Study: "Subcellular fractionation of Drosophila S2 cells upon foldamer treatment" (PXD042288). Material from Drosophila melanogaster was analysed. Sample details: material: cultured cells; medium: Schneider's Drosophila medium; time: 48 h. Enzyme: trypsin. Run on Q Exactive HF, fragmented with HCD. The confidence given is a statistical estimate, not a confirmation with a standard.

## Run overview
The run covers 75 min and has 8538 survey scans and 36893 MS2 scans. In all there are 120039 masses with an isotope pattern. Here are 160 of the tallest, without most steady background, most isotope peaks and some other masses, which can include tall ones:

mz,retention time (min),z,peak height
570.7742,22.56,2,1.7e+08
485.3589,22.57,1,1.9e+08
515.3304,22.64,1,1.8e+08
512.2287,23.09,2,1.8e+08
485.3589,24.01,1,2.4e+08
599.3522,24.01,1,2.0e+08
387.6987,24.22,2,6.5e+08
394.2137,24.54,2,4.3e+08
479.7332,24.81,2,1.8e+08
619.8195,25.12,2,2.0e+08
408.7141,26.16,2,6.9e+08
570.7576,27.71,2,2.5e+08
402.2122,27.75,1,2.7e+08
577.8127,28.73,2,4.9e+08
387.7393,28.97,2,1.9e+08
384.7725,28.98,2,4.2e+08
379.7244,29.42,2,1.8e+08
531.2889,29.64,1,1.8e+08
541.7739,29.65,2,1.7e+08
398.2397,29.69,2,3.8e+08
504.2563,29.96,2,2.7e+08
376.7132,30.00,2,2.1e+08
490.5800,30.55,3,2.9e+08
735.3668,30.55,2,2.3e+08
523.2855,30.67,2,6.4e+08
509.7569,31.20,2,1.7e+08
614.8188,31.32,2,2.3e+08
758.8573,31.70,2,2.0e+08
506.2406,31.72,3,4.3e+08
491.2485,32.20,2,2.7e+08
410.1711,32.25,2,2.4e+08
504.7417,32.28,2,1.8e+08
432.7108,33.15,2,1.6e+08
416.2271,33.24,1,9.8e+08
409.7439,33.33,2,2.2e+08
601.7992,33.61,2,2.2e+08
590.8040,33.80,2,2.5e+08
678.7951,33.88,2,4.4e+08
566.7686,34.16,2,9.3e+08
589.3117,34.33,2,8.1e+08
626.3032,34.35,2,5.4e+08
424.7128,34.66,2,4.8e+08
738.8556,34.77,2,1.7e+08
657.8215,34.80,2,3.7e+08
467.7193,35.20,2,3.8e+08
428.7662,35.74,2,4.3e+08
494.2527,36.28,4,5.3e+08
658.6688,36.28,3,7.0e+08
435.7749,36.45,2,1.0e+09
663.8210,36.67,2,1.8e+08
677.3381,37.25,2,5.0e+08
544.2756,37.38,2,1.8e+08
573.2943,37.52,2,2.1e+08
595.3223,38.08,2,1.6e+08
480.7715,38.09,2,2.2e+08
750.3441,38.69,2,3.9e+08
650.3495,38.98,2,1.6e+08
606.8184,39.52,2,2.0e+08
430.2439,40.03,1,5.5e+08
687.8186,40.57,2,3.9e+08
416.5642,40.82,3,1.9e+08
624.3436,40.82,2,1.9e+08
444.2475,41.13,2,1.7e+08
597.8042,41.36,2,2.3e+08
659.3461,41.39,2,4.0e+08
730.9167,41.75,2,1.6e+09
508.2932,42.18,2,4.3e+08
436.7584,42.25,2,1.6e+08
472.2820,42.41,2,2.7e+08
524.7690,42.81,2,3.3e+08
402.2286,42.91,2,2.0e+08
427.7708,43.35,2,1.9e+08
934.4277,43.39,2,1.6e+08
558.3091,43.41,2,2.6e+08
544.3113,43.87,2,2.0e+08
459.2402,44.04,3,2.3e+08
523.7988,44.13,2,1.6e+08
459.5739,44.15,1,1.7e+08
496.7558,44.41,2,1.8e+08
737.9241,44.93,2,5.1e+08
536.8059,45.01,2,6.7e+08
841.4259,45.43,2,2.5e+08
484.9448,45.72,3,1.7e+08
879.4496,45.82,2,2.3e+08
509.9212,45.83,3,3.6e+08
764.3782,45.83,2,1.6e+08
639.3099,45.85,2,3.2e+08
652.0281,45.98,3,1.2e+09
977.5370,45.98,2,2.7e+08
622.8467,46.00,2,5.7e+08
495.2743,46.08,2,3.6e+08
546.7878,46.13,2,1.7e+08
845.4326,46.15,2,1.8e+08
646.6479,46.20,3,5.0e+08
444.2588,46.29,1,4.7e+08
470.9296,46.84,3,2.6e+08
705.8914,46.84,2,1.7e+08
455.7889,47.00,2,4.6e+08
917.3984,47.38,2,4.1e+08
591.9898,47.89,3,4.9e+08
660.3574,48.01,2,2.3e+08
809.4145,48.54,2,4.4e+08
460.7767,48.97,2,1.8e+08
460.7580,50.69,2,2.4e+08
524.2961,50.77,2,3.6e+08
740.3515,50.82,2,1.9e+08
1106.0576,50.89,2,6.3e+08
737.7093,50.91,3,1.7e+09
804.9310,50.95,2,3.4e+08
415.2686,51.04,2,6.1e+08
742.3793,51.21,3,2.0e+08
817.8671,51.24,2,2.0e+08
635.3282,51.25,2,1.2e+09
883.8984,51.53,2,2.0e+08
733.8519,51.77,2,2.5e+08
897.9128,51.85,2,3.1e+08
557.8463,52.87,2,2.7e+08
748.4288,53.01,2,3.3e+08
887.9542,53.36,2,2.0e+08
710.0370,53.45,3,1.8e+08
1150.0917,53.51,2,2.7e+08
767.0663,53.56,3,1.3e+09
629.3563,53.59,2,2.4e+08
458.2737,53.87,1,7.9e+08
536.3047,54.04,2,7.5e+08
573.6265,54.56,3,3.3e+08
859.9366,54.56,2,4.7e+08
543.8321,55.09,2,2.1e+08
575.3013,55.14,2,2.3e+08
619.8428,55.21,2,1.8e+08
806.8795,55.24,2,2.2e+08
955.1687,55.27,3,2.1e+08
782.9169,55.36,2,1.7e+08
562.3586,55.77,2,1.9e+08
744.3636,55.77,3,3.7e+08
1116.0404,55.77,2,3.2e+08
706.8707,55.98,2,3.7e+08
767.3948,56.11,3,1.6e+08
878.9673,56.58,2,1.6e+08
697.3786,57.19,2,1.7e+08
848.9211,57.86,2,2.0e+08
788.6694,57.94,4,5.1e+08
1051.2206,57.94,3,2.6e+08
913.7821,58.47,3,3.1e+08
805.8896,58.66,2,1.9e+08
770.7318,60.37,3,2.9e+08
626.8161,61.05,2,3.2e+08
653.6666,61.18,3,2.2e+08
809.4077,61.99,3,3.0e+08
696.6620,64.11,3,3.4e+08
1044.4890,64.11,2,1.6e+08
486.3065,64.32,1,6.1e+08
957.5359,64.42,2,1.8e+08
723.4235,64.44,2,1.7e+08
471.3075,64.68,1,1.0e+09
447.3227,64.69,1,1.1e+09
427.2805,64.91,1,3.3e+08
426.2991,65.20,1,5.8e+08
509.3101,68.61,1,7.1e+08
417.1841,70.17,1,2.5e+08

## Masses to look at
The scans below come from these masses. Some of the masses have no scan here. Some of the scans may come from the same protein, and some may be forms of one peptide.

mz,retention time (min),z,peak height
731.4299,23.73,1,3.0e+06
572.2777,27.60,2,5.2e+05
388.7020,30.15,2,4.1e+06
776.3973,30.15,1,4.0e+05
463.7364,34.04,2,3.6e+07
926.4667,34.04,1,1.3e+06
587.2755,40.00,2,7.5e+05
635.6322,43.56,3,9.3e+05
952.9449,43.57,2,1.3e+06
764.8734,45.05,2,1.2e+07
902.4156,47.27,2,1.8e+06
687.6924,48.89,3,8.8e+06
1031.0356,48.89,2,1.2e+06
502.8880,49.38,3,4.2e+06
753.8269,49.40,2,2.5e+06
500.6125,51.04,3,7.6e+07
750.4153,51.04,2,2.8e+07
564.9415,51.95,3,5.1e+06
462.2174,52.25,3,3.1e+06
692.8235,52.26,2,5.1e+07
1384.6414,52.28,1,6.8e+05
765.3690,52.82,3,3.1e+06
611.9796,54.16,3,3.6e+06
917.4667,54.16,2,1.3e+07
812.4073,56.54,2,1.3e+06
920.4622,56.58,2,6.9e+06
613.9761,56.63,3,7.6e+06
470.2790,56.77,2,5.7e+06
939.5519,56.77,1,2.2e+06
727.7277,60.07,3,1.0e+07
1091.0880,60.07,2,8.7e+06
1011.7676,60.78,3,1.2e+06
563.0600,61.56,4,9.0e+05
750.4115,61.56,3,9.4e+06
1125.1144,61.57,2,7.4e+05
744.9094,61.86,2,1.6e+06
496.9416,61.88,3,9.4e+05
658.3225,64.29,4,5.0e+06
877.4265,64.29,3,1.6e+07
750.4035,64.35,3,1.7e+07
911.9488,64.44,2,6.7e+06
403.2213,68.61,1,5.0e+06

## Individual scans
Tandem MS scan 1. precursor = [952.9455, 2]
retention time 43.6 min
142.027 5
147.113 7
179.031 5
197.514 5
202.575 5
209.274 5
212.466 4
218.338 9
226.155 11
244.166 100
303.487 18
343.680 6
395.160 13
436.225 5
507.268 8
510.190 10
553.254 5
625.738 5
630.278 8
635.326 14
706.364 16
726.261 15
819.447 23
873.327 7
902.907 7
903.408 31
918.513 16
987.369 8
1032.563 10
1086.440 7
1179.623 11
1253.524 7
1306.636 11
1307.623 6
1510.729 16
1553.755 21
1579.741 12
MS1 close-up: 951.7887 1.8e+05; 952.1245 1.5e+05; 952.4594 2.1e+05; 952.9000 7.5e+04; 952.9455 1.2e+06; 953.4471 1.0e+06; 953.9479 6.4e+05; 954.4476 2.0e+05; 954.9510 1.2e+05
Best match: VQAHAGAALVNFSEDC[+47.9847]PK [40%]; or other [60%]
Peak annotations: 244.17 y2, 903.41 y17^2, 819.45 b9, 918.51 b10, 706.36 b8, 1510.73 b15, 726.26 y6, 635.33 b7, 395.16 y3, 226.16 y2-H2O, 1179.62 b12, 510.19 y4, 1032.56 b11, 987.37 y8, 507.27 b5, 1086.44 y9, 873.33 y7, 147.11 y1, 1253.52 y11-NH3, 436.23 b4

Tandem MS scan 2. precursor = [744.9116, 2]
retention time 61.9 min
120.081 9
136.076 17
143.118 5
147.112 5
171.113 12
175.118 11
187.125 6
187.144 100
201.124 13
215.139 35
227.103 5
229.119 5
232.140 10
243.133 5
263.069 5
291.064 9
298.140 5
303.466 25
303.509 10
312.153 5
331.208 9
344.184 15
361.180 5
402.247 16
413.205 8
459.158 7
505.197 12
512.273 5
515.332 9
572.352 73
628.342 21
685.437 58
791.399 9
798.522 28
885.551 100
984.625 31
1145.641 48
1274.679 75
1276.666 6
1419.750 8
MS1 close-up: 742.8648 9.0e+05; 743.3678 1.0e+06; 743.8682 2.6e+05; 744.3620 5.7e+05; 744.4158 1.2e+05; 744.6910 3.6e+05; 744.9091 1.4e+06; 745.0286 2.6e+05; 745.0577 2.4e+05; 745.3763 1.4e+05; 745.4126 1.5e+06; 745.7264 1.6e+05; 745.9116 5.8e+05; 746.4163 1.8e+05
Best match: TIEC[+58.0055]VSLIGLAVGR [90%]
Peak annotations: 885.55 y9, 187.14 a2, 1274.68 y12, 572.35 y6, 685.44 y7, 1145.64 y11, 215.14 b2, 984.63 y10, 798.52 y8, 402.25 y4, 344.18 b3, 201.12 int SL, 505.20 b4, 171.11 int IG, 175.12 y1, 232.14 y2, 291.06 int EC[+58.0055], 331.21 y3, 515.33 y5, 143.12 int IG-CO, 263.07 int EC[+58.0055]-CO, 243.13 int IE

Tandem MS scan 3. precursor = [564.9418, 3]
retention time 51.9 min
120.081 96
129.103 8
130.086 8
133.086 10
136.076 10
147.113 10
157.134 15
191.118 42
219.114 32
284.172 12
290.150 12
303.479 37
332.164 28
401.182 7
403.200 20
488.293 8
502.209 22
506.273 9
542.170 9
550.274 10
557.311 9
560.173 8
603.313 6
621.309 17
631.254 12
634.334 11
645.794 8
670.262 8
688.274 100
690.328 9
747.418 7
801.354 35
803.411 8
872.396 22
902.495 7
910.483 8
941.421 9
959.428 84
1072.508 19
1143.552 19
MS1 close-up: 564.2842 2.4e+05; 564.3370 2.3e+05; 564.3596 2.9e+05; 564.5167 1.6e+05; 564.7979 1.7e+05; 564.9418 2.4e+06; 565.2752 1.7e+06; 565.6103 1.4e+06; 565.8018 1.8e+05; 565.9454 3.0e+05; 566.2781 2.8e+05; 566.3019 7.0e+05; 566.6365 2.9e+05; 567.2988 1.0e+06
Best match: FAALM[+15.9949]AISAIGEGC[+58.0055]HK [90%]
Peak annotations: 688.27 y6, 120.08 immonium F, 959.43 y9, 191.12 a2, 801.35 y7, 219.11 b2, 332.16 int ALM[+15.9949], 872.40 y8, 502.21 y4, 403.20 int AALM[+15.9949], 1072.51 y10, 1143.55 y11, 621.31 b6, 290.15 b3, 284.17 y2, 631.25 y5, 147.11 y1, 550.27 b5, 557.31 b6-CH4SO, 941.42 y9-H2O, 670.26 y6-H2O, 130.09 y1-NH3, 803.41 b8-H2O, 129.10 y1-H2O, 645.79 y12^2, 401.18 y7^2

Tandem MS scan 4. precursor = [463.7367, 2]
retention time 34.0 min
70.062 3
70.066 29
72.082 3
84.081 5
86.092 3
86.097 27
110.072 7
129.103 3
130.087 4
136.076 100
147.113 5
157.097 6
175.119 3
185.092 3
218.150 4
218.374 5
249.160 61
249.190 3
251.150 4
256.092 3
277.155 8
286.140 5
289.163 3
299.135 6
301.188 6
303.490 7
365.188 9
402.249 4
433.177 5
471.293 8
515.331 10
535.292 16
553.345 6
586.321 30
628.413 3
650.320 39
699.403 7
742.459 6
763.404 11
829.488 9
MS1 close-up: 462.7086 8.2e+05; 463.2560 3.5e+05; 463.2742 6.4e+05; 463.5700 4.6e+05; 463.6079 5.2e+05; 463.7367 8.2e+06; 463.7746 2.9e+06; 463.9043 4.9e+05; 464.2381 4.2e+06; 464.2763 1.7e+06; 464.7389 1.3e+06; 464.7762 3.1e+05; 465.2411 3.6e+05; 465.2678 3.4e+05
Best match: YLDGIM[Oxidation]AK [99%]
Peak annotations: 136.08 immonium Y, 249.16 a2, 650.32 y6, 586.32 y6-CH4SO, 86.10 immonium L/I, 535.29 y5, 763.40 y7, 365.19 y3, 277.16 b2, 471.29 y5-CH4SO, 699.40 y7-CH4SO, 301.19 y3-CH4SO, 286.14 int LDG, 147.11 y1, 84.08 immonium K-NH3, 433.18 int DGIM[Oxidation], 218.15 y2, 130.09 y1-NH3, 129.10 y1-H2O

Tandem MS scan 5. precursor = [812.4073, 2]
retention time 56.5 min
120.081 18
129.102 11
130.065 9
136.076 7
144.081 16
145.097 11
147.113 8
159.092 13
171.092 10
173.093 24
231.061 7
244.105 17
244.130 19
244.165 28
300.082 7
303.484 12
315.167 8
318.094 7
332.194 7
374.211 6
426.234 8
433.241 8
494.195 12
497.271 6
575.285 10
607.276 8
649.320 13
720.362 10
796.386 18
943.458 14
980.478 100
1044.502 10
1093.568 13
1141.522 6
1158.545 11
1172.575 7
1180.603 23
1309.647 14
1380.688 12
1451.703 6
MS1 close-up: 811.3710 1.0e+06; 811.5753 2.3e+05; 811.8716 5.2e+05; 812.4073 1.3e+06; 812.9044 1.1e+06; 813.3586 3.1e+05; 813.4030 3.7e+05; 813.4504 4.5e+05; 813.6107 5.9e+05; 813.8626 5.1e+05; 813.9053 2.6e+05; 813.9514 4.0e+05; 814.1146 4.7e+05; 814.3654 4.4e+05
Best match: TAAAESLPYLLDC[+58.0055]AK [90%]
Peak annotations: 980.48 y8, 173.09 b2, 1180.60 y10, 244.13 b3, 1309.65 y11, 1093.57 y9, 494.20 y4, 1380.69 y12, 129.10 y1-H2O, 145.10 a2, 720.36 y6, 315.17 b4, 607.28 y5, 147.11 y1, 136.08 immonium Y, 1451.70 y13, 374.21 int LPY

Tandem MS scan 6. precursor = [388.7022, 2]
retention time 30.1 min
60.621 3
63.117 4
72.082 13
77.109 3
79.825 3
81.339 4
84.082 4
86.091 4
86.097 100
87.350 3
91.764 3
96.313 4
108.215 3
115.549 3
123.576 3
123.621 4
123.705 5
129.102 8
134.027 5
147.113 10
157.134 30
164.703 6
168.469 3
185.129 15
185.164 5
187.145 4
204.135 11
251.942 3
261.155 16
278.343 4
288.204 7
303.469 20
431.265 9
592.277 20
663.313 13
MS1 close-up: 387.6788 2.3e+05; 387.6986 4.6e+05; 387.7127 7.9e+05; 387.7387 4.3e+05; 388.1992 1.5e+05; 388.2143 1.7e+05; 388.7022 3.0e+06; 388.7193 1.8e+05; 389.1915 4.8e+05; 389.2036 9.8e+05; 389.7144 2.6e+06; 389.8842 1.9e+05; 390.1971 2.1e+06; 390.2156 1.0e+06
Best match: LAC[+58.0055]GLGGK [90%]
Peak annotations: 86.10 immonium L/I, 157.13 a2, 592.28 y6, 261.16 y3, 185.13 b2, 663.31 y7, 204.14 y2, 147.11 y1, 431.27 y5, 129.10 y1-H2O, 84.08 immonium K-NH3

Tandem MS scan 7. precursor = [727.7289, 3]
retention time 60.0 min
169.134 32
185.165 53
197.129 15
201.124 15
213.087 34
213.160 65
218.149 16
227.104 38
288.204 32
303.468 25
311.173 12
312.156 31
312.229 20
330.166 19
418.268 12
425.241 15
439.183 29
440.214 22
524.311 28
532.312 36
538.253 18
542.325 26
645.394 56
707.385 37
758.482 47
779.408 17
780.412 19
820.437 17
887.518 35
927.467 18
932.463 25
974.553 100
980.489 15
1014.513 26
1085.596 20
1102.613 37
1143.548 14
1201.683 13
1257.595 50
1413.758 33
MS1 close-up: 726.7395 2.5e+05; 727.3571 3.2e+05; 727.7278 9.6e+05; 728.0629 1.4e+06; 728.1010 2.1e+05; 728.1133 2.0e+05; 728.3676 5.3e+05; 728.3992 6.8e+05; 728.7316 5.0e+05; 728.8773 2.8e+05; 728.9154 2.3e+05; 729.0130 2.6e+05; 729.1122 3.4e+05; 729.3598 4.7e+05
Best match: VIVTEPEPDVQSELLNSLAK [99%]
Peak annotations: 974.55 y9, 213.16 b2, 645.39 y6, 185.17 a2, 758.48 y7, 227.10 int EP, 1102.61 y10, 707.39 y13^2, 532.31 y5, 887.52 y8, 213.09 int PD, 1413.76 y13, 312.16 int PDV, 439.18 int PEPD, 524.31 b5-H2O, 542.33 b5, 440.21 int PDVQ, 312.23 b3, 1085.60 y10-NH3, 330.17 int VTE, 538.25 int PEPDV, 820.44 y15^2, 218.15 y2, 980.49 b9, 201.12 y2-NH3, 1201.68 y11, 418.27 y4

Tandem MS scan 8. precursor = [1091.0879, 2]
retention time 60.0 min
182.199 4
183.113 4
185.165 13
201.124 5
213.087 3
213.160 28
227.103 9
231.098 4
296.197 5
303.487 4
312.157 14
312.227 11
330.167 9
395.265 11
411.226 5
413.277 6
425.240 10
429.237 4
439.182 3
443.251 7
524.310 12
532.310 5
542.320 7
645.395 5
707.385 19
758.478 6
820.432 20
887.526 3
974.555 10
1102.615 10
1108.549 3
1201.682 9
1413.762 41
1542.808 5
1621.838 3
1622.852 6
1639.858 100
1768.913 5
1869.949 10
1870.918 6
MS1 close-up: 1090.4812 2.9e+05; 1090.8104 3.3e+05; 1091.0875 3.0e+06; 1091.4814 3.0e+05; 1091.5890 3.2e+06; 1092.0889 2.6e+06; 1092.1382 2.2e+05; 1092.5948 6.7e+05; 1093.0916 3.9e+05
The same neutral mass as scan 7, in a different charge state and at about the same time. Recurring here: scan 7's y7, y8, y9, y10, y11, y13, y13^2 and y15^2.
Best match: VIVTEPEPDVQSELLNSLAK [99%]
Peak annotations: 1639.86 y15, 1413.76 y13, 213.16 b2, 820.43 y15^2, 707.39 y13^2, 312.16 int PDV, 185.17 a2, 524.31 b5-H2O, 395.27 b4-H2O, 312.23 b3, 1869.95 y17, 974.56 y9, 1102.62 y10, 1201.68 y11, 330.17 int VTE, 227.10 int EP, 443.25 int IVTE, 542.32 b5, 413.28 b4, 1622.85 y15-H2O isotope, 758.48 y7, 532.31 y5, 1768.91 y16, 645.40 y6, 201.12 y2-NH3, 1542.81 y14, 231.10 int TE, 1621.84 y15-H2O, 887.53 y8, 439.18 int PEPD, 213.09 int PD

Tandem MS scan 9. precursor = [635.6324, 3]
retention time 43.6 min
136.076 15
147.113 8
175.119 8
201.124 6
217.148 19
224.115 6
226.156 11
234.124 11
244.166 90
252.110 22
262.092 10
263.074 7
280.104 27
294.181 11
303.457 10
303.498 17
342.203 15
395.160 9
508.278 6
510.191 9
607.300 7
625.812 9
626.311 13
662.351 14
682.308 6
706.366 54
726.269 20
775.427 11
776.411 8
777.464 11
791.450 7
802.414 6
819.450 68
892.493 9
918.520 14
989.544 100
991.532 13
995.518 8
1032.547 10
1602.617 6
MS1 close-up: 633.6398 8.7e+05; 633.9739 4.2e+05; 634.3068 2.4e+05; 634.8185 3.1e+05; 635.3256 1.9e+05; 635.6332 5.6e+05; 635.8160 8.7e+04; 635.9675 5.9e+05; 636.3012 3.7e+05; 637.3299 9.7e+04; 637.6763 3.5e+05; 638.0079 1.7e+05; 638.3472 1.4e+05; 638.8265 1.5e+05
Best match: VQAHAGAALVNFSEDC[+47.9847]PK [40%]; or other [60%]
Peak annotations: 244.17 y2, 819.45 b9, 706.37 b8, 726.27 y6, 918.52 b10, 226.16 y2-H2O, 395.16 y3, 510.19 y4, 147.11 y1, 791.45 a9

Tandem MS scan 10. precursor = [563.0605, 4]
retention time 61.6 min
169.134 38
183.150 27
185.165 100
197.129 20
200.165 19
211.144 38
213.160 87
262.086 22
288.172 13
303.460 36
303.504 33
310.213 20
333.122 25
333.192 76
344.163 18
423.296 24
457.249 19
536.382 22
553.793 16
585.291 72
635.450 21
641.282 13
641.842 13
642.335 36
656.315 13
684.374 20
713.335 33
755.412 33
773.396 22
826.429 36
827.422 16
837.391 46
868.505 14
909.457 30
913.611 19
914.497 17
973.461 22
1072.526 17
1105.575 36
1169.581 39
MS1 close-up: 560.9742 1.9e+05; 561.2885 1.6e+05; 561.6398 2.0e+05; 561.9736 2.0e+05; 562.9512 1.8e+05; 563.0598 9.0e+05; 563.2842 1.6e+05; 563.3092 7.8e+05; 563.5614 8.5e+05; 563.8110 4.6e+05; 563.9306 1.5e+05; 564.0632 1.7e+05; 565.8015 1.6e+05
Best match: IVLPLVM[Oxidation]NALPVM[Oxidation]LGHADWK [99%]
Peak annotations: 185.17 a2, 213.16 b2, 333.19 y2, 585.29 y10^2, 1169.58 y10, 169.13 int PV-CO, 211.14 int LP, 1105.58 y10-CH4SO, 826.43 y7, 713.34 y6, 909.46 y8-CH4SO, 183.15 int LP-CO, 333.12 int M[Oxidation]NA, 423.30 b4, 536.38 b5, 262.09 int M[Oxidation]N, 973.46 y8, 635.45 b6, 197.13 int PV, 310.21 int VLP, 457.25 int PLVM[Oxidation], 344.16 int PVM[Oxidation], 1072.53 y9, 656.32 y5, 641.84 y11^2

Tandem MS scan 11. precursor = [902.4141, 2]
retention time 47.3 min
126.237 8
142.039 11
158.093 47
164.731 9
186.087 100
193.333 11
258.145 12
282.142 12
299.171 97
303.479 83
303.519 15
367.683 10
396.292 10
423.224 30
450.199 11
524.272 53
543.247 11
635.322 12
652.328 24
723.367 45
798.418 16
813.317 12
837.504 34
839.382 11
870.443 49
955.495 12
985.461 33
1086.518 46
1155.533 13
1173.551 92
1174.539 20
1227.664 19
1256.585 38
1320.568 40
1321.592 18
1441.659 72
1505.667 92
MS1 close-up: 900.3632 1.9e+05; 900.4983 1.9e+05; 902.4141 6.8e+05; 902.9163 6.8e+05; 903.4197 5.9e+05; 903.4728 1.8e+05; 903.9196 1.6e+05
Best match: NAIGQM[Oxidation]STDFAQTFEK [99%]
Peak annotations: 186.09 b2, 299.17 b3, 1173.55 y10, 1505.67 y13, 1441.66 y13-CH4SO, 524.27 y4, 870.44 y7, 158.09 a2, 1086.52 y9, 723.37 y6, 1320.57 y11, 1256.59 y11-CH4SO, 985.46 y8, 423.22 y3, 652.33 y5, 1155.53 y10-H2O, 258.15 y2-H2O, 282.14 b3-NH3

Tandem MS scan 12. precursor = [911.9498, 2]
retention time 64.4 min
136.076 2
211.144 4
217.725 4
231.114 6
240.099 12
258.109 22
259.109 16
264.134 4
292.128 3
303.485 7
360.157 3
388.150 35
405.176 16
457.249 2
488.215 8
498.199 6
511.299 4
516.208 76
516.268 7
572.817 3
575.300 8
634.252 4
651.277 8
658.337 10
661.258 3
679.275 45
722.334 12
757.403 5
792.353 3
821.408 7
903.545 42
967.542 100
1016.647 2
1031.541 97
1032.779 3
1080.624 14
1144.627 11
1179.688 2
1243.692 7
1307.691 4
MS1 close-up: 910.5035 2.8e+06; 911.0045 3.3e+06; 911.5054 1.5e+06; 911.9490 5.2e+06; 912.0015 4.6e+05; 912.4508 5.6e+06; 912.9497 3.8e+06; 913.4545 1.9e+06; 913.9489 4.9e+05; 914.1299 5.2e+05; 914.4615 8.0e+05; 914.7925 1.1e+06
Best match: [Gln->pyro-Glu]-QFEQYLPLVM[Oxidation]GPVM[Oxidation]R [99%]
Peak annotations: 967.54 y9-CH4SO, 1031.54 y9, 516.21 b4, 679.28 b5, 388.15 b3, 258.11 int EQ, 405.18 int FEQ, 259.11 b2, 1080.62 y10-CH4SO, 240.10 int EQ-H2O, 722.33 y6, 1144.63 y10, 658.34 y6-CH4SO, 651.28 a5, 488.22 a4, 575.30 y5, 1243.69 y11-CH4SO, 821.41 y7, 516.27 y9^2, 231.11 a2, 498.20 b4-H2O, 757.40 y7-CH4SO, 1307.69 y11, 511.30 y5-CH4SO, 264.13 int QY-CO, 211.14 int LP, 792.35 b6, 661.26 b5-H2O, 360.16 a3, 572.82 y10^2, 292.13 int QY, 457.25 int PLVM[Oxidation], 136.08 immonium Y

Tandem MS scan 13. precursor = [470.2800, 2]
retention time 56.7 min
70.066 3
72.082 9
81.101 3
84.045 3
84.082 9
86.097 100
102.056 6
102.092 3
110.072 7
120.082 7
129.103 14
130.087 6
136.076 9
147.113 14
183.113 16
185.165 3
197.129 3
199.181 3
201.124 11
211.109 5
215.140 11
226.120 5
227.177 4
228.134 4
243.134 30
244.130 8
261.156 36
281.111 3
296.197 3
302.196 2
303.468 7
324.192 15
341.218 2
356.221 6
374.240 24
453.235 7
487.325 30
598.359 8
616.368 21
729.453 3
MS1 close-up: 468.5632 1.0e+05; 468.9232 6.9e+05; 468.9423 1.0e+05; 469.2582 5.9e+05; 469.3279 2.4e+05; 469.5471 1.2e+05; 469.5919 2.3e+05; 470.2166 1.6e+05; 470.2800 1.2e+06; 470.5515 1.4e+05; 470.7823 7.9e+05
Best match: [Gln->pyro-Glu]-QVLEIINK [99%]
Peak annotations: 86.10 immonium L/I, 261.16 y2, 487.33 y4, 243.13 int LE, 374.24 y3, 616.37 y5, 183.11 a2, 324.19 b3, 129.10 y1-H2O, 147.11 y1, 215.14 int LE-CO, 72.08 immonium V, 84.08 immonium K-NH3, 244.13 y2-NH3, 598.36 y5-H2O, 453.24 b4, 130.09 y1-NH3, 356.22 y6-H2O^2, 102.06 immonium E, 211.11 b2, 227.18 int II, 228.13 int IN, 729.45 y6, 84.05 a1, 296.20 a3, 199.18 int II-CO, 341.22 int IIN

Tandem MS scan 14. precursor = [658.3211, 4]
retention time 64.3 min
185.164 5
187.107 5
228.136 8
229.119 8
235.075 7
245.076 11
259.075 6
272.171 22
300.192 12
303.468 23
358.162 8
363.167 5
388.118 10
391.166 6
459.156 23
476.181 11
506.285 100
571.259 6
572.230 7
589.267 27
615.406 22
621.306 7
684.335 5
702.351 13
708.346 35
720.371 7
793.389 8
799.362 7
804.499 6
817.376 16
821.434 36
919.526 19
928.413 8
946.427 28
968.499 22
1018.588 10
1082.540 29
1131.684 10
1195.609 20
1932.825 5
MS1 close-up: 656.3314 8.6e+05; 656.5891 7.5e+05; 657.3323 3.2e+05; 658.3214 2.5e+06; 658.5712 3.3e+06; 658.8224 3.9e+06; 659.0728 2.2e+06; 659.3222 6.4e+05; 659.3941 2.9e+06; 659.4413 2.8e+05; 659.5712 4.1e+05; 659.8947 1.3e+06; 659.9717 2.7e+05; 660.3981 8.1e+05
Best match: QM[Oxidation]EAILDEVM[Oxidation]SGVLNFLSDPHPR [99%]
Peak annotations: 506.29 y4, 821.43 y7, 708.35 y6, 1082.54 y9, 946.43 b8, 589.27 b5, 459.16 b4-NH3, 968.50 y8, 272.17 y2, 1195.61 y10, 817.38 b7, 702.35 b6, 476.18 b4, 245.08 int DE, 388.12 b3-NH3, 793.39 y14^2, 229.12 int LD, 358.16 int LDE, 228.14 int LN, 928.41 b8-H2O, 621.31 y5, 235.08 int M[Oxidation]S, 572.23 b5-NH3, 799.36 b7-H2O, 571.26 b5-H2O, 259.08 b2-NH3, 391.17 int VM[Oxidation]SG, 684.34 b6-H2O

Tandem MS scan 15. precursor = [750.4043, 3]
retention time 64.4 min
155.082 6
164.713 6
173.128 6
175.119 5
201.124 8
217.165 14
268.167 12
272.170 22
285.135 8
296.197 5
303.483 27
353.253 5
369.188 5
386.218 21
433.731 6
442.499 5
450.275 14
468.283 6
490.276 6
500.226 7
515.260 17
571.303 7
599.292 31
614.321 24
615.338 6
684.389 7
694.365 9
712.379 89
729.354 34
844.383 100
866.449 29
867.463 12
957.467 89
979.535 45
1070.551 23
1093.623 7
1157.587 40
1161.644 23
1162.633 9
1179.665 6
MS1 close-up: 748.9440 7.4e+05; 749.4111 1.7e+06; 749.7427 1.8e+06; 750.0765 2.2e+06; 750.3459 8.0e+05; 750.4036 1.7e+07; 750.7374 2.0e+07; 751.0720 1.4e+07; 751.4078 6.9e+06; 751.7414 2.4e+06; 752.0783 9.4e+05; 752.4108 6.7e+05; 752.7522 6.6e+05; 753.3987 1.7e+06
Best match: FHSQVIPGLLSLLDDVENPR [99%]
Peak annotations: 844.38 y7, 712.38 b6, 957.47 y8, 979.54 b9, 1157.59 y10, 729.35 y6, 599.29 b5, 866.45 b8, 614.32 y5, 1161.64 b11-H2O, 1070.55 y9, 272.17 y2, 386.22 y3, 515.26 y4, 268.17 int IPG, 1162.63 b11-NH3, 694.37 b6-H2O, 285.14 b2, 201.12 int LS, 684.39 a6, 500.23 b4, 571.30 a5, 1179.67 b11, 490.28 b9^2, 173.13 int LS-CO, 433.73 b8^2, 155.08 int PG, 468.28 int PGLLS, 175.12 y1, 369.19 y3-NH3

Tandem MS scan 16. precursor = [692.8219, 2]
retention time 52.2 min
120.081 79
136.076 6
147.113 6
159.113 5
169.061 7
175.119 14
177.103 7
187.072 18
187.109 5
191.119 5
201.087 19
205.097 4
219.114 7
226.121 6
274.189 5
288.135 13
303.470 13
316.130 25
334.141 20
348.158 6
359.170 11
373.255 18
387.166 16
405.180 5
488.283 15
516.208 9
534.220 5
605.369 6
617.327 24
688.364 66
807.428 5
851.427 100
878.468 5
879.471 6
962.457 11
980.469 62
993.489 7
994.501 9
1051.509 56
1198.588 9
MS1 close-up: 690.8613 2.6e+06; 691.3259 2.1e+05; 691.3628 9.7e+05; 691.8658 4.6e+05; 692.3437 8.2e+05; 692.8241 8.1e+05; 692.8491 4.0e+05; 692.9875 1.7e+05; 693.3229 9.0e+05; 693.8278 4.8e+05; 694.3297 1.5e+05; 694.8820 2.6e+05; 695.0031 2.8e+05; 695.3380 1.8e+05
Best match: EGFAEYAEDVVR [99%]
Peak annotations: 851.43 y7, 120.08 immonium F, 688.36 y6, 980.47 y8, 1051.51 y9, 316.13 b3-H2O, 617.33 y5, 334.14 b3, 201.09 int AE, 373.26 y3, 187.07 b2, 387.17 b4-H2O, 488.28 y4, 175.12 y1, 962.46 y8-H2O, 516.21 b5-H2O, 177.10 int GF-CO, 219.11 int FA, 169.06 b2-H2O, 136.08 immonium Y, 348.16 int FAE, 191.12 int FA-CO, 405.18 b4, 274.19 y2, 534.22 b5, 205.10 int GF

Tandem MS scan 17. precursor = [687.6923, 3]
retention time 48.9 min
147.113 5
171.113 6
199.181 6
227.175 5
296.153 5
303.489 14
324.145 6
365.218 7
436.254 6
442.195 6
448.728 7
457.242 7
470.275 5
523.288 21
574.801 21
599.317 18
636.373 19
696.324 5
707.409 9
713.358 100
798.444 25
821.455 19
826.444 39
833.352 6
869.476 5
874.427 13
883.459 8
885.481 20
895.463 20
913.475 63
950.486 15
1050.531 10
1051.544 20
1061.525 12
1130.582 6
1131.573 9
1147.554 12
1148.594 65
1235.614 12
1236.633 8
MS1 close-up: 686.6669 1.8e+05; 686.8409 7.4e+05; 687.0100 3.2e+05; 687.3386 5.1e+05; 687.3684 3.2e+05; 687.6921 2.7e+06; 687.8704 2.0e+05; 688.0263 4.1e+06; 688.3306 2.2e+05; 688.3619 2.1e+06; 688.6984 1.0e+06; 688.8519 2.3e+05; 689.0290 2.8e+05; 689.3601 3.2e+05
Best match: AREIENISPTENAISAFAK [99%]
Peak annotations: 713.36 b6, 1148.59 y11, 913.48 b8, 826.44 b7, 798.44 a7, 574.80 y11^2, 523.29 y5, 885.48 a8, 1051.54 y10, 895.46 b8-H2O, 636.37 y6, 821.46 y8, 599.32 b5, 950.49 y9, 707.41 y7, 1131.57 y11-NH3, 448.73 b8-NH3^2, 457.24 b8^2, 365.22 y3, 436.25 y4, 442.20 int PTEN, 1130.58 y11-H2O, 696.32 b6-NH3, 470.28 b4, 147.11 y1

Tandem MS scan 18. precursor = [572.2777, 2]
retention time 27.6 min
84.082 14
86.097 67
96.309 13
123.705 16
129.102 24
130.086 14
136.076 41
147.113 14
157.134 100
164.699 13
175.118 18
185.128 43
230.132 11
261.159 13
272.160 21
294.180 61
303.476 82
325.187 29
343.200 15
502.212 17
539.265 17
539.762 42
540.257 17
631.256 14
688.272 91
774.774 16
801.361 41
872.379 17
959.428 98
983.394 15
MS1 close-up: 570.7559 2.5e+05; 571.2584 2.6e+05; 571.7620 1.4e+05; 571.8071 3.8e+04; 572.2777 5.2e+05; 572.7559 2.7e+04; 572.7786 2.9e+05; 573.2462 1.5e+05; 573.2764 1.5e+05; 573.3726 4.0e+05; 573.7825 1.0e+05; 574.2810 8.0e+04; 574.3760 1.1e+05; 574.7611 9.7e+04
Against scan 3, this peptide measures about 549.26 Da lighter. Shared peaks include that scan's y1, y4, y5, y6, y7, y8 and y9.
Best match: AISAIGEGC[+58.0055]HK [90%]
Peak annotations: 157.13 a2, 959.43 y9, 688.27 y6, 86.10 immonium L/I, 185.13 b2, 801.36 y7, 325.19 b4-H2O, 129.10 y1-H2O, 272.16 b3, 872.38 y8, 502.21 y4, 343.20 b4, 147.11 y1, 84.08 immonium K-NH3, 130.09 y1-NH3, 631.26 y5

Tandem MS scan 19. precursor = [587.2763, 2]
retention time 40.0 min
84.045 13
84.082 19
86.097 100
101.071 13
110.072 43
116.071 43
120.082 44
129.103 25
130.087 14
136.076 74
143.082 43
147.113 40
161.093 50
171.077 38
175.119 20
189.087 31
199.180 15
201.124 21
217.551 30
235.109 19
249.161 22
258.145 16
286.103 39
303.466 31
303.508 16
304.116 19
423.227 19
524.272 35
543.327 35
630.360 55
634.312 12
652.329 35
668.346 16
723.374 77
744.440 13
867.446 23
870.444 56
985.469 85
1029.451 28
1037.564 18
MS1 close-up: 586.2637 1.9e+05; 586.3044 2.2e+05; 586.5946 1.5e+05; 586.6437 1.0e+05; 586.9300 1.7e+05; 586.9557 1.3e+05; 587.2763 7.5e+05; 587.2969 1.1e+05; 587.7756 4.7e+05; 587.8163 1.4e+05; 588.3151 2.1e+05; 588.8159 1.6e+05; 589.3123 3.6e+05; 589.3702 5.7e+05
Against scan 11, this peptide measures about 630.28 Da lighter. The peaks in common include that scan's y3, y4, y5, y6, y7 and y8.
Best match: STDFAQTFEK [99%]
Peak annotations: 985.47 y8, 723.37 y6, 870.44 y7, 161.09 a2, 120.08 immonium F, 147.11 y1, 286.10 b3-H2O, 171.08 b2-H2O, 524.27 y4, 652.33 y5, 189.09 b2, 129.10 y1-H2O, 84.08 immonium K-NH3, 423.23 y3, 304.12 b3, 258.15 y2-H2O, 130.09 y1-NH3, 101.07 immonium Q, 84.05 immonium E-H2O, 634.31 y5-H2O

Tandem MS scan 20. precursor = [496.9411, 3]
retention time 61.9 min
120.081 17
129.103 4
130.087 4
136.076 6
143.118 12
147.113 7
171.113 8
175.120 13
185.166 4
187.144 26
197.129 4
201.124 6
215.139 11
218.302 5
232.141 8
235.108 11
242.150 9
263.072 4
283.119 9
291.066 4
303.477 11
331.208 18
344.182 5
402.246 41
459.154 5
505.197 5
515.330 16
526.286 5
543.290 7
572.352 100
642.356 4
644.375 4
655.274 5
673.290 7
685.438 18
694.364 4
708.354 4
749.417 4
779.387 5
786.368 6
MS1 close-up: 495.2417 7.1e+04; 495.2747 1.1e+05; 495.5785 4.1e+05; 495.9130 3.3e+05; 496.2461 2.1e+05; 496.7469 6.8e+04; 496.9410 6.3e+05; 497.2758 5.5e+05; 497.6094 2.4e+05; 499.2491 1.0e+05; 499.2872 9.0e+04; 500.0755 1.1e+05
The same neutral mass as scan 2, at another charge and at about the same time. Shared peaks include scan 2's b4, y1, y2, y3, y4, y5, y6 and y7.
Best match: TIEC[+58.0055]VSLIGLAVGR [90%]
Peak annotations: 572.35 y6, 402.25 y4, 187.14 a2, 685.44 y7, 331.21 y3, 515.33 y5, 175.12 y1, 143.12 int IG-CO, 215.14 b2, 242.15 int GLA, 232.14 y2, 171.11 int IG, 673.29 b6-H2O, 201.12 int SL, 786.37 b7-H2O, 344.18 b3, 505.20 b4, 263.07 int EC[+58.0055]-CO, 197.13 b2-H2O, 291.07 int EC[+58.0055]

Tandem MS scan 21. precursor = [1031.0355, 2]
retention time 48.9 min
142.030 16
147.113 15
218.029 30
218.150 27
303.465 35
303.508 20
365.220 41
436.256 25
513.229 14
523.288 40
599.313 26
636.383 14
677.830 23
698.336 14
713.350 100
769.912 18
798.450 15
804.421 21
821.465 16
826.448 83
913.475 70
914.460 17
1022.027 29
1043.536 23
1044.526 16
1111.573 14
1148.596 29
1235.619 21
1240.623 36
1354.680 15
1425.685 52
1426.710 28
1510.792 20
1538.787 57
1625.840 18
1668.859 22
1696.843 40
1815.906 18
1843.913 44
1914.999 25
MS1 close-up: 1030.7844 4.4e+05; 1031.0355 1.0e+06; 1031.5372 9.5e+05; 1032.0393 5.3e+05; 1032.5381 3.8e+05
The same neutral mass as scan 17, at another charge and at about the same time. The peaks in common include scan 17's b8, y1, y3, y4, y5, y6, y8 and y11.
Best match: AREIENISPTENAISAFAK [99%]
Peak annotations: 713.35 b6, 826.45 b7, 913.48 b8, 1538.79 b14, 1425.69 b13, 1843.91 b17, 365.22 y3, 523.29 y5, 1696.84 b16, 1240.62 b11, 1148.60 y11, 1022.03 prec-H2O^2, 218.15 y2, 599.31 b5, 436.26 y4, 677.83 b12^2, 1668.86 a16, 1235.62 y12, 804.42 y8-NH3, 1510.79 a14, 1625.84 b15, 1815.91 y17-H2O, 821.47 y8, 798.45 a7, 1354.68 b12, 147.11 y1, 636.38 y6, 1111.57 b10, 513.23 int PTENA

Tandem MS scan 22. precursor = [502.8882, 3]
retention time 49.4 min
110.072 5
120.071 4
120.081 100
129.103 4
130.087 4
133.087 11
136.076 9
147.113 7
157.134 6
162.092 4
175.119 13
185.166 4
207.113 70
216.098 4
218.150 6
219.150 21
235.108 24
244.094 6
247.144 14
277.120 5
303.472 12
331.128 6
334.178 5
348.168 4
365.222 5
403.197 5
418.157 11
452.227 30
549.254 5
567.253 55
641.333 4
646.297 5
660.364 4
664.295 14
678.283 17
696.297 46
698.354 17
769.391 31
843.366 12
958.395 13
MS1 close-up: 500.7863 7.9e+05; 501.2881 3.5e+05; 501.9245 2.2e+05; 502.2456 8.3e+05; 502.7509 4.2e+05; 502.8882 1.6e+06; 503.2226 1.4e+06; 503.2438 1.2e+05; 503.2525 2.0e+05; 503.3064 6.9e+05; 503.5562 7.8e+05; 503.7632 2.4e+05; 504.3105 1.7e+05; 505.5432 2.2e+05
Best match: VFSSQDFEDSW[Trp->Kynurenin]R [90%]
Peak annotations: 120.08 immonium F, 207.11 int FS-CO, 567.25 y4, 696.30 y5, 452.23 y3, 235.11 int FS, 219.15 a2, 678.28 y5-H2O, 664.30 b6, 247.14 b2, 958.40 y7, 175.12 y1, 843.37 y6, 418.16 int SSQD, 244.09 int QD, 331.13 int SQD, 277.12 int FE, 403.20 b4-H2O, 334.18 b3, 216.10 int SQ, 348.17 y2-NH3

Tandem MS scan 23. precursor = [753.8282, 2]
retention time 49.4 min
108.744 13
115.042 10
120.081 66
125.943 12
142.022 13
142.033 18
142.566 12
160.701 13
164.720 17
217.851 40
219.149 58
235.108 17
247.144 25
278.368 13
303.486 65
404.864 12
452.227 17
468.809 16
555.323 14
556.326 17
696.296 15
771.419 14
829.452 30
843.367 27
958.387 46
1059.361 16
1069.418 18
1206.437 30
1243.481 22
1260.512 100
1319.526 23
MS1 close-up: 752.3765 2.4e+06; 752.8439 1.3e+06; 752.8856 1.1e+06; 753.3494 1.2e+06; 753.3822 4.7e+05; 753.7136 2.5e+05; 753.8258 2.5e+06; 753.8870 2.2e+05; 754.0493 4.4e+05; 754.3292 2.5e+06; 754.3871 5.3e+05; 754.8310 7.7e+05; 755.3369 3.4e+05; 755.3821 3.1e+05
Best match: VFSSQDFEDSW[Trp->Kynurenin]R [40%]; or other [60%]
Peak annotations: 1260.51 y10, 120.08 immonium F, 219.15 a2, 958.39 y7, 843.37 y6, 247.14 b2, 1243.48 y10-NH3, 1069.42 y8-NH3, 452.23 y3, 235.11 int FS, 696.30 y5

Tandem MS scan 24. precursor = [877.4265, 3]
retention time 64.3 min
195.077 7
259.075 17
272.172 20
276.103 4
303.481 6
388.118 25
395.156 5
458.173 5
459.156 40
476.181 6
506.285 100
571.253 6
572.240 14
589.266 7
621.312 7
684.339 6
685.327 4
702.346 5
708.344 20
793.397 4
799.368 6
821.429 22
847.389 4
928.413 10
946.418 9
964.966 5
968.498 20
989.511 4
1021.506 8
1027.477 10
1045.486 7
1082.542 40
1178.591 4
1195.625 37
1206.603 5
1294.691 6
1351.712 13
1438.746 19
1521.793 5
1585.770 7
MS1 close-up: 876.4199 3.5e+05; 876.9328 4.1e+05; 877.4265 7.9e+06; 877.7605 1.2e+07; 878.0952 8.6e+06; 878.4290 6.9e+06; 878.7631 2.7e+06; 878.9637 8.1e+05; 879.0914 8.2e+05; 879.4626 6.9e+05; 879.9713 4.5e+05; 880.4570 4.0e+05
The same neutral mass as scan 14, at another charge and at about the same time. The peaks in common include that scan's y4, y5, y6, y7, y8, y9, y10 and y14^2.
Best match: QM[Oxidation]EAILDEVM[Oxidation]SGVLNFLSDPHPR [99%]
Peak annotations: 506.29 y4, 1082.54 y9, 459.16 b4-NH3, 1195.63 y10, 388.12 b3-NH3, 821.43 y7, 968.50 y8, 708.34 y6, 272.17 y2, 1438.75 y13, 259.08 b2-NH3, 572.24 b5-NH3, 1351.71 y12, 928.41 b8-H2O, 1027.48 b9-H2O, 946.42 b8, 1021.51 y18^2, 589.27 b5, 621.31 y5, 1585.77 y14, 1045.49 b9, 571.25 b5-H2O, 476.18 b4, 799.37 b7-H2O, 1294.69 y11, 684.34 b6-H2O, 702.35 b6, 458.17 b4-H2O, 1521.79 y14-CH4SO, 964.97 y17^2, 793.40 y14^2, 1178.59 y10-NH3, 276.10 b2, 989.51 y18-CH4SO^2, 685.33 b6-NH3

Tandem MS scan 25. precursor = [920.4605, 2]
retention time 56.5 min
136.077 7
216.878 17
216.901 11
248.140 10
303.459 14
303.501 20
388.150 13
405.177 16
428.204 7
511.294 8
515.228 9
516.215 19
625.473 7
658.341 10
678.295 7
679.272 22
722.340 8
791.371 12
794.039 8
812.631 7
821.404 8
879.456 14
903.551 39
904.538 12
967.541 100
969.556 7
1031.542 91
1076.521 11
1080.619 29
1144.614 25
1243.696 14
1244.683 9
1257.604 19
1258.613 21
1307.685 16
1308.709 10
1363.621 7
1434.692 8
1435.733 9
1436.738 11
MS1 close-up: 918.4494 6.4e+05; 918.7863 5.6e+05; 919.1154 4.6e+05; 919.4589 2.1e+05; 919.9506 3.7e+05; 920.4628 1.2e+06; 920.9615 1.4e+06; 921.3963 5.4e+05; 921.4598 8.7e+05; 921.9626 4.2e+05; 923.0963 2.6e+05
Against scan 12, this peptide measures about 17.02 Da heavier. Shared peaks include scan 12's y6, y7, y9, y10 and y11. Moved by the same mass: that scan's b3 to 405.18.
Best match: QFEQYLPLVM[Oxidation]GPVM[Oxidation]R [90%]
Peak annotations: 967.54 y9-CH4SO, 1031.54 y9, 1080.62 y10-CH4SO, 1144.61 y10, 679.27 b5-NH3, 516.22 b4-NH3, 1307.69 y11, 405.18 b3, 1243.70 y11-CH4SO, 388.15 b3-NH3, 791.37 b6-H2O, 1436.74 y12 isotope, 248.14 a2, 1435.73 y12, 515.23 b4-H2O, 821.40 y7, 722.34 y6, 136.08 immonium Y, 678.30 b5-H2O

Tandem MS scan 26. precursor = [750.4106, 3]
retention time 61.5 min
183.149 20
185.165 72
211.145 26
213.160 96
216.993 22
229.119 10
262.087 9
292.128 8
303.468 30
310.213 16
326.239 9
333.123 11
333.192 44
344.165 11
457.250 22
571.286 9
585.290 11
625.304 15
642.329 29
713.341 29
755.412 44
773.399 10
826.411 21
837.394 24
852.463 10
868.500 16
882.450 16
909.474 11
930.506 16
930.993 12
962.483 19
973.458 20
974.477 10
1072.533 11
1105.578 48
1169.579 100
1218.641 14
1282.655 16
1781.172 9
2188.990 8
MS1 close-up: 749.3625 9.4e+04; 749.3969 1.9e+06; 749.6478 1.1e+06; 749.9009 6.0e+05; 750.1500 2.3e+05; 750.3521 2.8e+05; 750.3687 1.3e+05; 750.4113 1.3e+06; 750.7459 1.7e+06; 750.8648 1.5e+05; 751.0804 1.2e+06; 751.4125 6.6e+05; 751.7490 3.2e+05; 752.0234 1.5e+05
Same neutral mass as scan 10, in a different charge state and at about the same time. Recurring here: that scan's b2, y2, y6, y7, y8, y9, y10 and y10^2.
Best match: IVLPLVM[Oxidation]NALPVM[Oxidation]LGHADWK [90%]
Peak annotations: 1169.58 y10, 213.16 b2, 185.17 a2, 1105.58 y10-CH4SO, 333.19 y2, 642.33 int PLVM[Oxidation]NA, 713.34 y6, 211.15 int LP, 457.25 int PLVM[Oxidation], 826.41 y7, 183.15 int LP-CO, 973.46 y8, 962.48 y17^2, 1282.66 y11, 310.21 int VLP, 585.29 y10^2, 1072.53 y9, 344.17 int PVM[Oxidation], 333.12 int M[Oxidation]NA, 262.09 int M[Oxidation]N, 326.24 b3

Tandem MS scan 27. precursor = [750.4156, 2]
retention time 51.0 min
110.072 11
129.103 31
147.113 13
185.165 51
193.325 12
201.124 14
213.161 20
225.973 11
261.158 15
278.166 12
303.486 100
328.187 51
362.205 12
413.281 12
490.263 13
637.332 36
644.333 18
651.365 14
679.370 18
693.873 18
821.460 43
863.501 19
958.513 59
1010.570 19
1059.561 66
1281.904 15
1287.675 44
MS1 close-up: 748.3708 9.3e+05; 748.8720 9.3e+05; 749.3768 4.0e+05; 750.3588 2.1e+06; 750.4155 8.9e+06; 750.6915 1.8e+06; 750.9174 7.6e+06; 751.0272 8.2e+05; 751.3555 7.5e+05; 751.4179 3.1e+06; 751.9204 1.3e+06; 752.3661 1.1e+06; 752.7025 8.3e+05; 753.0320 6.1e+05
Best match: IVDITHALFQTNK [99%]
Peak annotations: 1059.56 y9, 958.51 y8, 328.19 b3, 185.17 a2, 1287.68 y11, 821.46 y7, 637.33 y5, 129.10 y1-H2O, 213.16 b2, 1010.57 b9, 863.50 b8, 693.87 y12^2, 261.16 y2, 490.26 y4, 147.11 y1, 362.21 y3, 110.07 immonium H

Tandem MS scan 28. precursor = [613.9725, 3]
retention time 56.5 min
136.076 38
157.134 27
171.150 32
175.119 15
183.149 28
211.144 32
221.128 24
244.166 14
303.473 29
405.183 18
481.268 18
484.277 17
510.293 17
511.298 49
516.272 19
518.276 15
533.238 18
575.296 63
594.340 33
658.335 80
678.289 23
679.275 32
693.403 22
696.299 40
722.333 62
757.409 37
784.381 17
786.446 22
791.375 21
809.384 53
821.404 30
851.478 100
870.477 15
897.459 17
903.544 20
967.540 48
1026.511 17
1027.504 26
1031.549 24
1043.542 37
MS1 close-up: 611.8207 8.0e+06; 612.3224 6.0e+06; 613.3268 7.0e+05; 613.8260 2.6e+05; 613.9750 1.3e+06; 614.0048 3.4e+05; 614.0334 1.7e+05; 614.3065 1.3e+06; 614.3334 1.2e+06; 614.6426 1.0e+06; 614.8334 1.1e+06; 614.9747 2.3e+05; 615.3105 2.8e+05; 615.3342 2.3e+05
The same neutral mass as scan 25, at another charge and at about the same time. Recurring here: scan 25's b3, y6, y7 and y9.
Best match: QFEQYLPLVM[Oxidation]GPVM[Oxidation]R [90%]
Peak annotations: 658.34 y6-CH4SO, 575.30 y5, 722.33 y6, 809.38 b6, 511.30 y5-CH4SO, 967.54 y9-CH4SO, 696.30 b5, 136.08 immonium Y, 757.41 y7-CH4SO, 679.28 b5-NH3, 821.40 y7, 1031.55 y9, 678.29 b5-H2O, 791.38 b6-H2O, 516.27 y9^2, 533.24 b4, 405.18 b3, 484.28 y9-CH4SO^2, 518.28 y4, 175.12 y1

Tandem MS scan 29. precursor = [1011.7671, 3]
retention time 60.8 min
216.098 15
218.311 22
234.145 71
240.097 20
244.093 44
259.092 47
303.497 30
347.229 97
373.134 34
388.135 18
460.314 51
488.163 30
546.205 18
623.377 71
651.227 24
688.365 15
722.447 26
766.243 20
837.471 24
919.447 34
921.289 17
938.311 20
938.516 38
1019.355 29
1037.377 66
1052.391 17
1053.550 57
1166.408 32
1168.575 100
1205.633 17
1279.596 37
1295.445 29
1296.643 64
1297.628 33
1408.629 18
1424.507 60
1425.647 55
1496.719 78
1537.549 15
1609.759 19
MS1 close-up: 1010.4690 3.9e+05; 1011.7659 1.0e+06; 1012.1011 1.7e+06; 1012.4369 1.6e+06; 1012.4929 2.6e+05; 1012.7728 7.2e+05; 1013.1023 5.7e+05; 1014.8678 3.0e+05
Best match: NEEDYDDGVEEELAEQDDTDVYILSK [99%]
Peak annotations: 1168.58 y10, 347.23 y3, 1496.72 y13, 234.15 y2, 623.38 y5, 1037.38 b9, 1296.64 y11, 1424.51 b12, 1053.55 y9, 460.31 y4, 259.09 int EE, 244.09 b2, 938.52 y8, 1279.60 y11-NH3, 373.13 b3, 1166.41 b10, 488.16 b4, 1295.45 b11, 1019.36 b9-H2O, 722.45 y6, 837.47 y7, 651.23 b5, 938.31 b8, 766.24 b6, 1408.63 y12-NH3, 388.14 int EEE, 921.29 b8-NH3, 216.10 a2

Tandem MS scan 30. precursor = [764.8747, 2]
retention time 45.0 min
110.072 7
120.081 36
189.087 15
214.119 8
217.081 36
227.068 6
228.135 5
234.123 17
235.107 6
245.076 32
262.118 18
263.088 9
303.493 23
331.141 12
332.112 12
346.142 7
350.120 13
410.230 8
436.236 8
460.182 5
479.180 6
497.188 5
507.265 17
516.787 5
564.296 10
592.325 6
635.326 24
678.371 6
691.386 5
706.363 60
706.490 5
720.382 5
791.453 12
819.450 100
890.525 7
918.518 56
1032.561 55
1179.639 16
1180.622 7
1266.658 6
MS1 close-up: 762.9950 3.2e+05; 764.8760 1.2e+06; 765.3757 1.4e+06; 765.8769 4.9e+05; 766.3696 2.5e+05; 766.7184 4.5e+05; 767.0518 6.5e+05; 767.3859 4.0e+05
Best match: VQAHAGAALVNFSED [99%]
Peak annotations: 819.45 b9, 706.36 b8, 918.52 b10, 1032.56 b11, 217.08 int SE, 120.08 immonium F, 245.08 y2-H2O, 635.33 b7, 262.12 int NF, 507.27 b5, 234.12 int NF-CO, 1179.64 b12, 189.09 int SE-CO, 350.12 y3, 332.11 y3-H2O, 791.45 a9, 564.30 b6, 263.09 y2, 436.24 b4, 214.12 int VN, 410.23 b9^2, 890.53 a10, 110.07 immonium H, 1266.66 b13, 678.37 a8, 235.11 int FS, 479.18 y4-H2O, 497.19 y4, 228.14 b2, 516.79 b11^2

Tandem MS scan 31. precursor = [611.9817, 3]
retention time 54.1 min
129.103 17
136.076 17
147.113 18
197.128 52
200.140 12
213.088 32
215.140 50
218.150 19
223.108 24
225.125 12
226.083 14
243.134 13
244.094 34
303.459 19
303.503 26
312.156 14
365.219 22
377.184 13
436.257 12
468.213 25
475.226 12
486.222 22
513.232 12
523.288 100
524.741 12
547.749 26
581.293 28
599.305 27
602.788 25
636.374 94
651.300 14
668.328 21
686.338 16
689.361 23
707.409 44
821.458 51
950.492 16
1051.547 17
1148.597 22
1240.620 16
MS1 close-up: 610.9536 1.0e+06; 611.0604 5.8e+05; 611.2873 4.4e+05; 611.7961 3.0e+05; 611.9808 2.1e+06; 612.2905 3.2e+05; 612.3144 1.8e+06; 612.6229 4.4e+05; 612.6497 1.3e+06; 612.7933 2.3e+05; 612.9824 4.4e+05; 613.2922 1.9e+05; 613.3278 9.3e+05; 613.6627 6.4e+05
Against scan 17, this peptide measures about 227.13 Da lighter. Recurring here: that scan's y4, y5, y6, y7, y8, y9, y10 and y11. Shifted by that mass: scan 17's b6 to 486.22 (b4 here), b7 to 599.31 (b5 here), b8 to 686.34 (b6 here).
Best match: EIENISPTENAISAFAK [99%]
Peak annotations: 523.29 y5, 636.37 y6, 821.46 y8, 215.14 a2, 707.41 y7, 244.09 int EN, 581.29 b5-H2O, 599.31 b5, 468.21 b4-H2O, 365.22 y3, 486.22 b4, 1148.60 y11, 668.33 b6-H2O, 218.15 y2, 147.11 y1, 129.10 y1-H2O, 1051.55 y10, 950.49 y9, 686.34 b6, 226.08 int EN-H2O, 377.18 int SAFA, 243.13 b2, 225.13 b2-H2O, 436.26 y4, 200.14 y2-H2O, 513.23 int PTENA

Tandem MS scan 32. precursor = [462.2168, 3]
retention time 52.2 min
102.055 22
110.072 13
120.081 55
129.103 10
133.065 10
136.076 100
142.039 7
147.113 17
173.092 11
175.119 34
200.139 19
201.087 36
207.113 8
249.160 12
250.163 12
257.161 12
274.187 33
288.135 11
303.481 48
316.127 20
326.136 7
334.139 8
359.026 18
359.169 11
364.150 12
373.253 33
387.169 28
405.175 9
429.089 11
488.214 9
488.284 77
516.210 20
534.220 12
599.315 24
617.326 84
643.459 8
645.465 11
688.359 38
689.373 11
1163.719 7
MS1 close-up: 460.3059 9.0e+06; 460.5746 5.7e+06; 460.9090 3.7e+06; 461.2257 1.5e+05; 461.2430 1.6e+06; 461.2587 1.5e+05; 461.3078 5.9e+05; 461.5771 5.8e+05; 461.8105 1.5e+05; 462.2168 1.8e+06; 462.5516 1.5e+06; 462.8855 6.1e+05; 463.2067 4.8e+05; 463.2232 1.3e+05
Same neutral mass as scan 16, at another charge and at about the same time. Recurring here: scan 16's b4, b5, y1, y2, y3, y4, y5 and y6.
Best match: EGFAEYAEDVVR [99%]
Peak annotations: 136.08 immonium Y, 617.33 y5, 488.28 y4, 120.08 immonium F, 688.36 y6, 201.09 int AE, 175.12 y1, 274.19 y2, 373.25 y3, 387.17 b4-H2O, 599.32 y5-H2O, 102.06 a1, 316.13 b3-H2O, 516.21 b5-H2O, 364.15 int AEY, 257.16 y2-NH3, 534.22 b5, 173.09 int AE-CO, 405.18 b4, 334.14 b3

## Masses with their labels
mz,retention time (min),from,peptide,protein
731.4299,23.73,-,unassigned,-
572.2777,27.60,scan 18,AISAIGEGC[+58.0055]HK,Karybeta3
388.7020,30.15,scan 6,LAC[+58.0055]GLGGK,Karybeta3
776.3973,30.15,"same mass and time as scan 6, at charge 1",LAC[+58.0055]GLGGK,Karybeta3
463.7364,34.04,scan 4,YLDGIM[Oxidation]AK,Karybeta3
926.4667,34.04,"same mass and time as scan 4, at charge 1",YLDGIM[Oxidation]AK,Karybeta3
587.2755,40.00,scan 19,STDFAQTFEK,Karybeta3
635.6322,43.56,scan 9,VQAHAGAALVNFSEDC[+47.9847]PK (only a guess),"Karybeta3, if the peptide is right"
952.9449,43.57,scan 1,VQAHAGAALVNFSEDC[+47.9847]PK (only a guess),"Karybeta3, if the peptide is right"
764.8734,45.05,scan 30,VQAHAGAALVNFSED,Karybeta3
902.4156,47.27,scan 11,NAIGQM[Oxidation]STDFAQTFEK,Karybeta3
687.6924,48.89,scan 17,AREIENISPTENAISAFAK,Karybeta3
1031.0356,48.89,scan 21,AREIENISPTENAISAFAK,Karybeta3
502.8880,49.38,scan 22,VFSSQDFEDSW[Trp->Kynurenin]R,Karybeta3
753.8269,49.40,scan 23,VFSSQDFEDSW[Trp->Kynurenin]R (only a guess),"Karybeta3, if the peptide is right"
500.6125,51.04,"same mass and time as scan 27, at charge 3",IVDITHALFQTNK,Karybeta3
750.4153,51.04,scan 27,IVDITHALFQTNK,Karybeta3
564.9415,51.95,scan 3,FAALM[+15.9949]AISAIGEGC[+58.0055]HK,Karybeta3
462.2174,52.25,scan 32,EGFAEYAEDVVR,Karybeta3
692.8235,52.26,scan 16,EGFAEYAEDVVR,Karybeta3
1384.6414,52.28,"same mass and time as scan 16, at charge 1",EGFAEYAEDVVR,Karybeta3
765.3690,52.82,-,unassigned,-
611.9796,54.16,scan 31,EIENISPTENAISAFAK,Karybeta3
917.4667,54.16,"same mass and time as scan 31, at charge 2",EIENISPTENAISAFAK,Karybeta3
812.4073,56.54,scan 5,TAAAESLPYLLDC[+58.0055]AK,Karybeta3
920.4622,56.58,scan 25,QFEQYLPLVM[Oxidation]GPVM[Oxidation]R,Karybeta3
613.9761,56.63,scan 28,QFEQYLPLVM[Oxidation]GPVM[Oxidation]R,Karybeta3
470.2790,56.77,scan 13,[Gln->pyro-Glu]-QVLEIINK,Karybeta3
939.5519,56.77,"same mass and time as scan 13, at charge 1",[Gln->pyro-Glu]-QVLEIINK,Karybeta3
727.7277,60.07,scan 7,VIVTEPEPDVQSELLNSLAK,Karybeta3
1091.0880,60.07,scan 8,VIVTEPEPDVQSELLNSLAK,Karybeta3
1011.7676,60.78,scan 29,NEEDYDDGVEEELAEQDDTDVYILSK,Karybeta3
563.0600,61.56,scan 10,IVLPLVM[Oxidation]NALPVM[Oxidation]LGHADWK,Karybeta3
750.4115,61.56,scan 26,IVLPLVM[Oxidation]NALPVM[Oxidation]LGHADWK,Karybeta3
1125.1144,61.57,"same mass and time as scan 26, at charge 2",IVLPLVM[Oxidation]NALPVM[Oxidation]LGHADWK,Karybeta3
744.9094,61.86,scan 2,TIEC[+58.0055]VSLIGLAVGR,Karybeta3
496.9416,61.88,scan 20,TIEC[+58.0055]VSLIGLAVGR,Karybeta3
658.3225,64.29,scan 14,QM[Oxidation]EAILDEVM[Oxidation]SGVLNFLSDPHPR,Karybeta3
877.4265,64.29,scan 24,QM[Oxidation]EAILDEVM[Oxidation]SGVLNFLSDPHPR,Karybeta3
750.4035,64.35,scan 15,FHSQVIPGLLSLLDDVENPR,Karybeta3
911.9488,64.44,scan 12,[Gln->pyro-Glu]-QFEQYLPLVM[Oxidation]GPVM[Oxidation]R,Karybeta3
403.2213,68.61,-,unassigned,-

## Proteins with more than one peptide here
- Scans 2, 3, 4, 5, 6, 7, 8, 10, 11, 12, 13, 14, 15, 16, 17, 18, 19, 20, 21, 22, 24, 25, 26, 27, 28, 29, 30, 31 and 32: 21 peptides of FI07923p (Karybeta3, Q9VN44). These scans cover residues 265-276, 347-374, 377-415, 422-437, 439-473, 482-489, 558-571, 619-633, 695-706, 722-736, 757-776, 793-800, 817-855 and 961-979 of its 1105 residues. Scans 1, 9 and 23 may belong here too.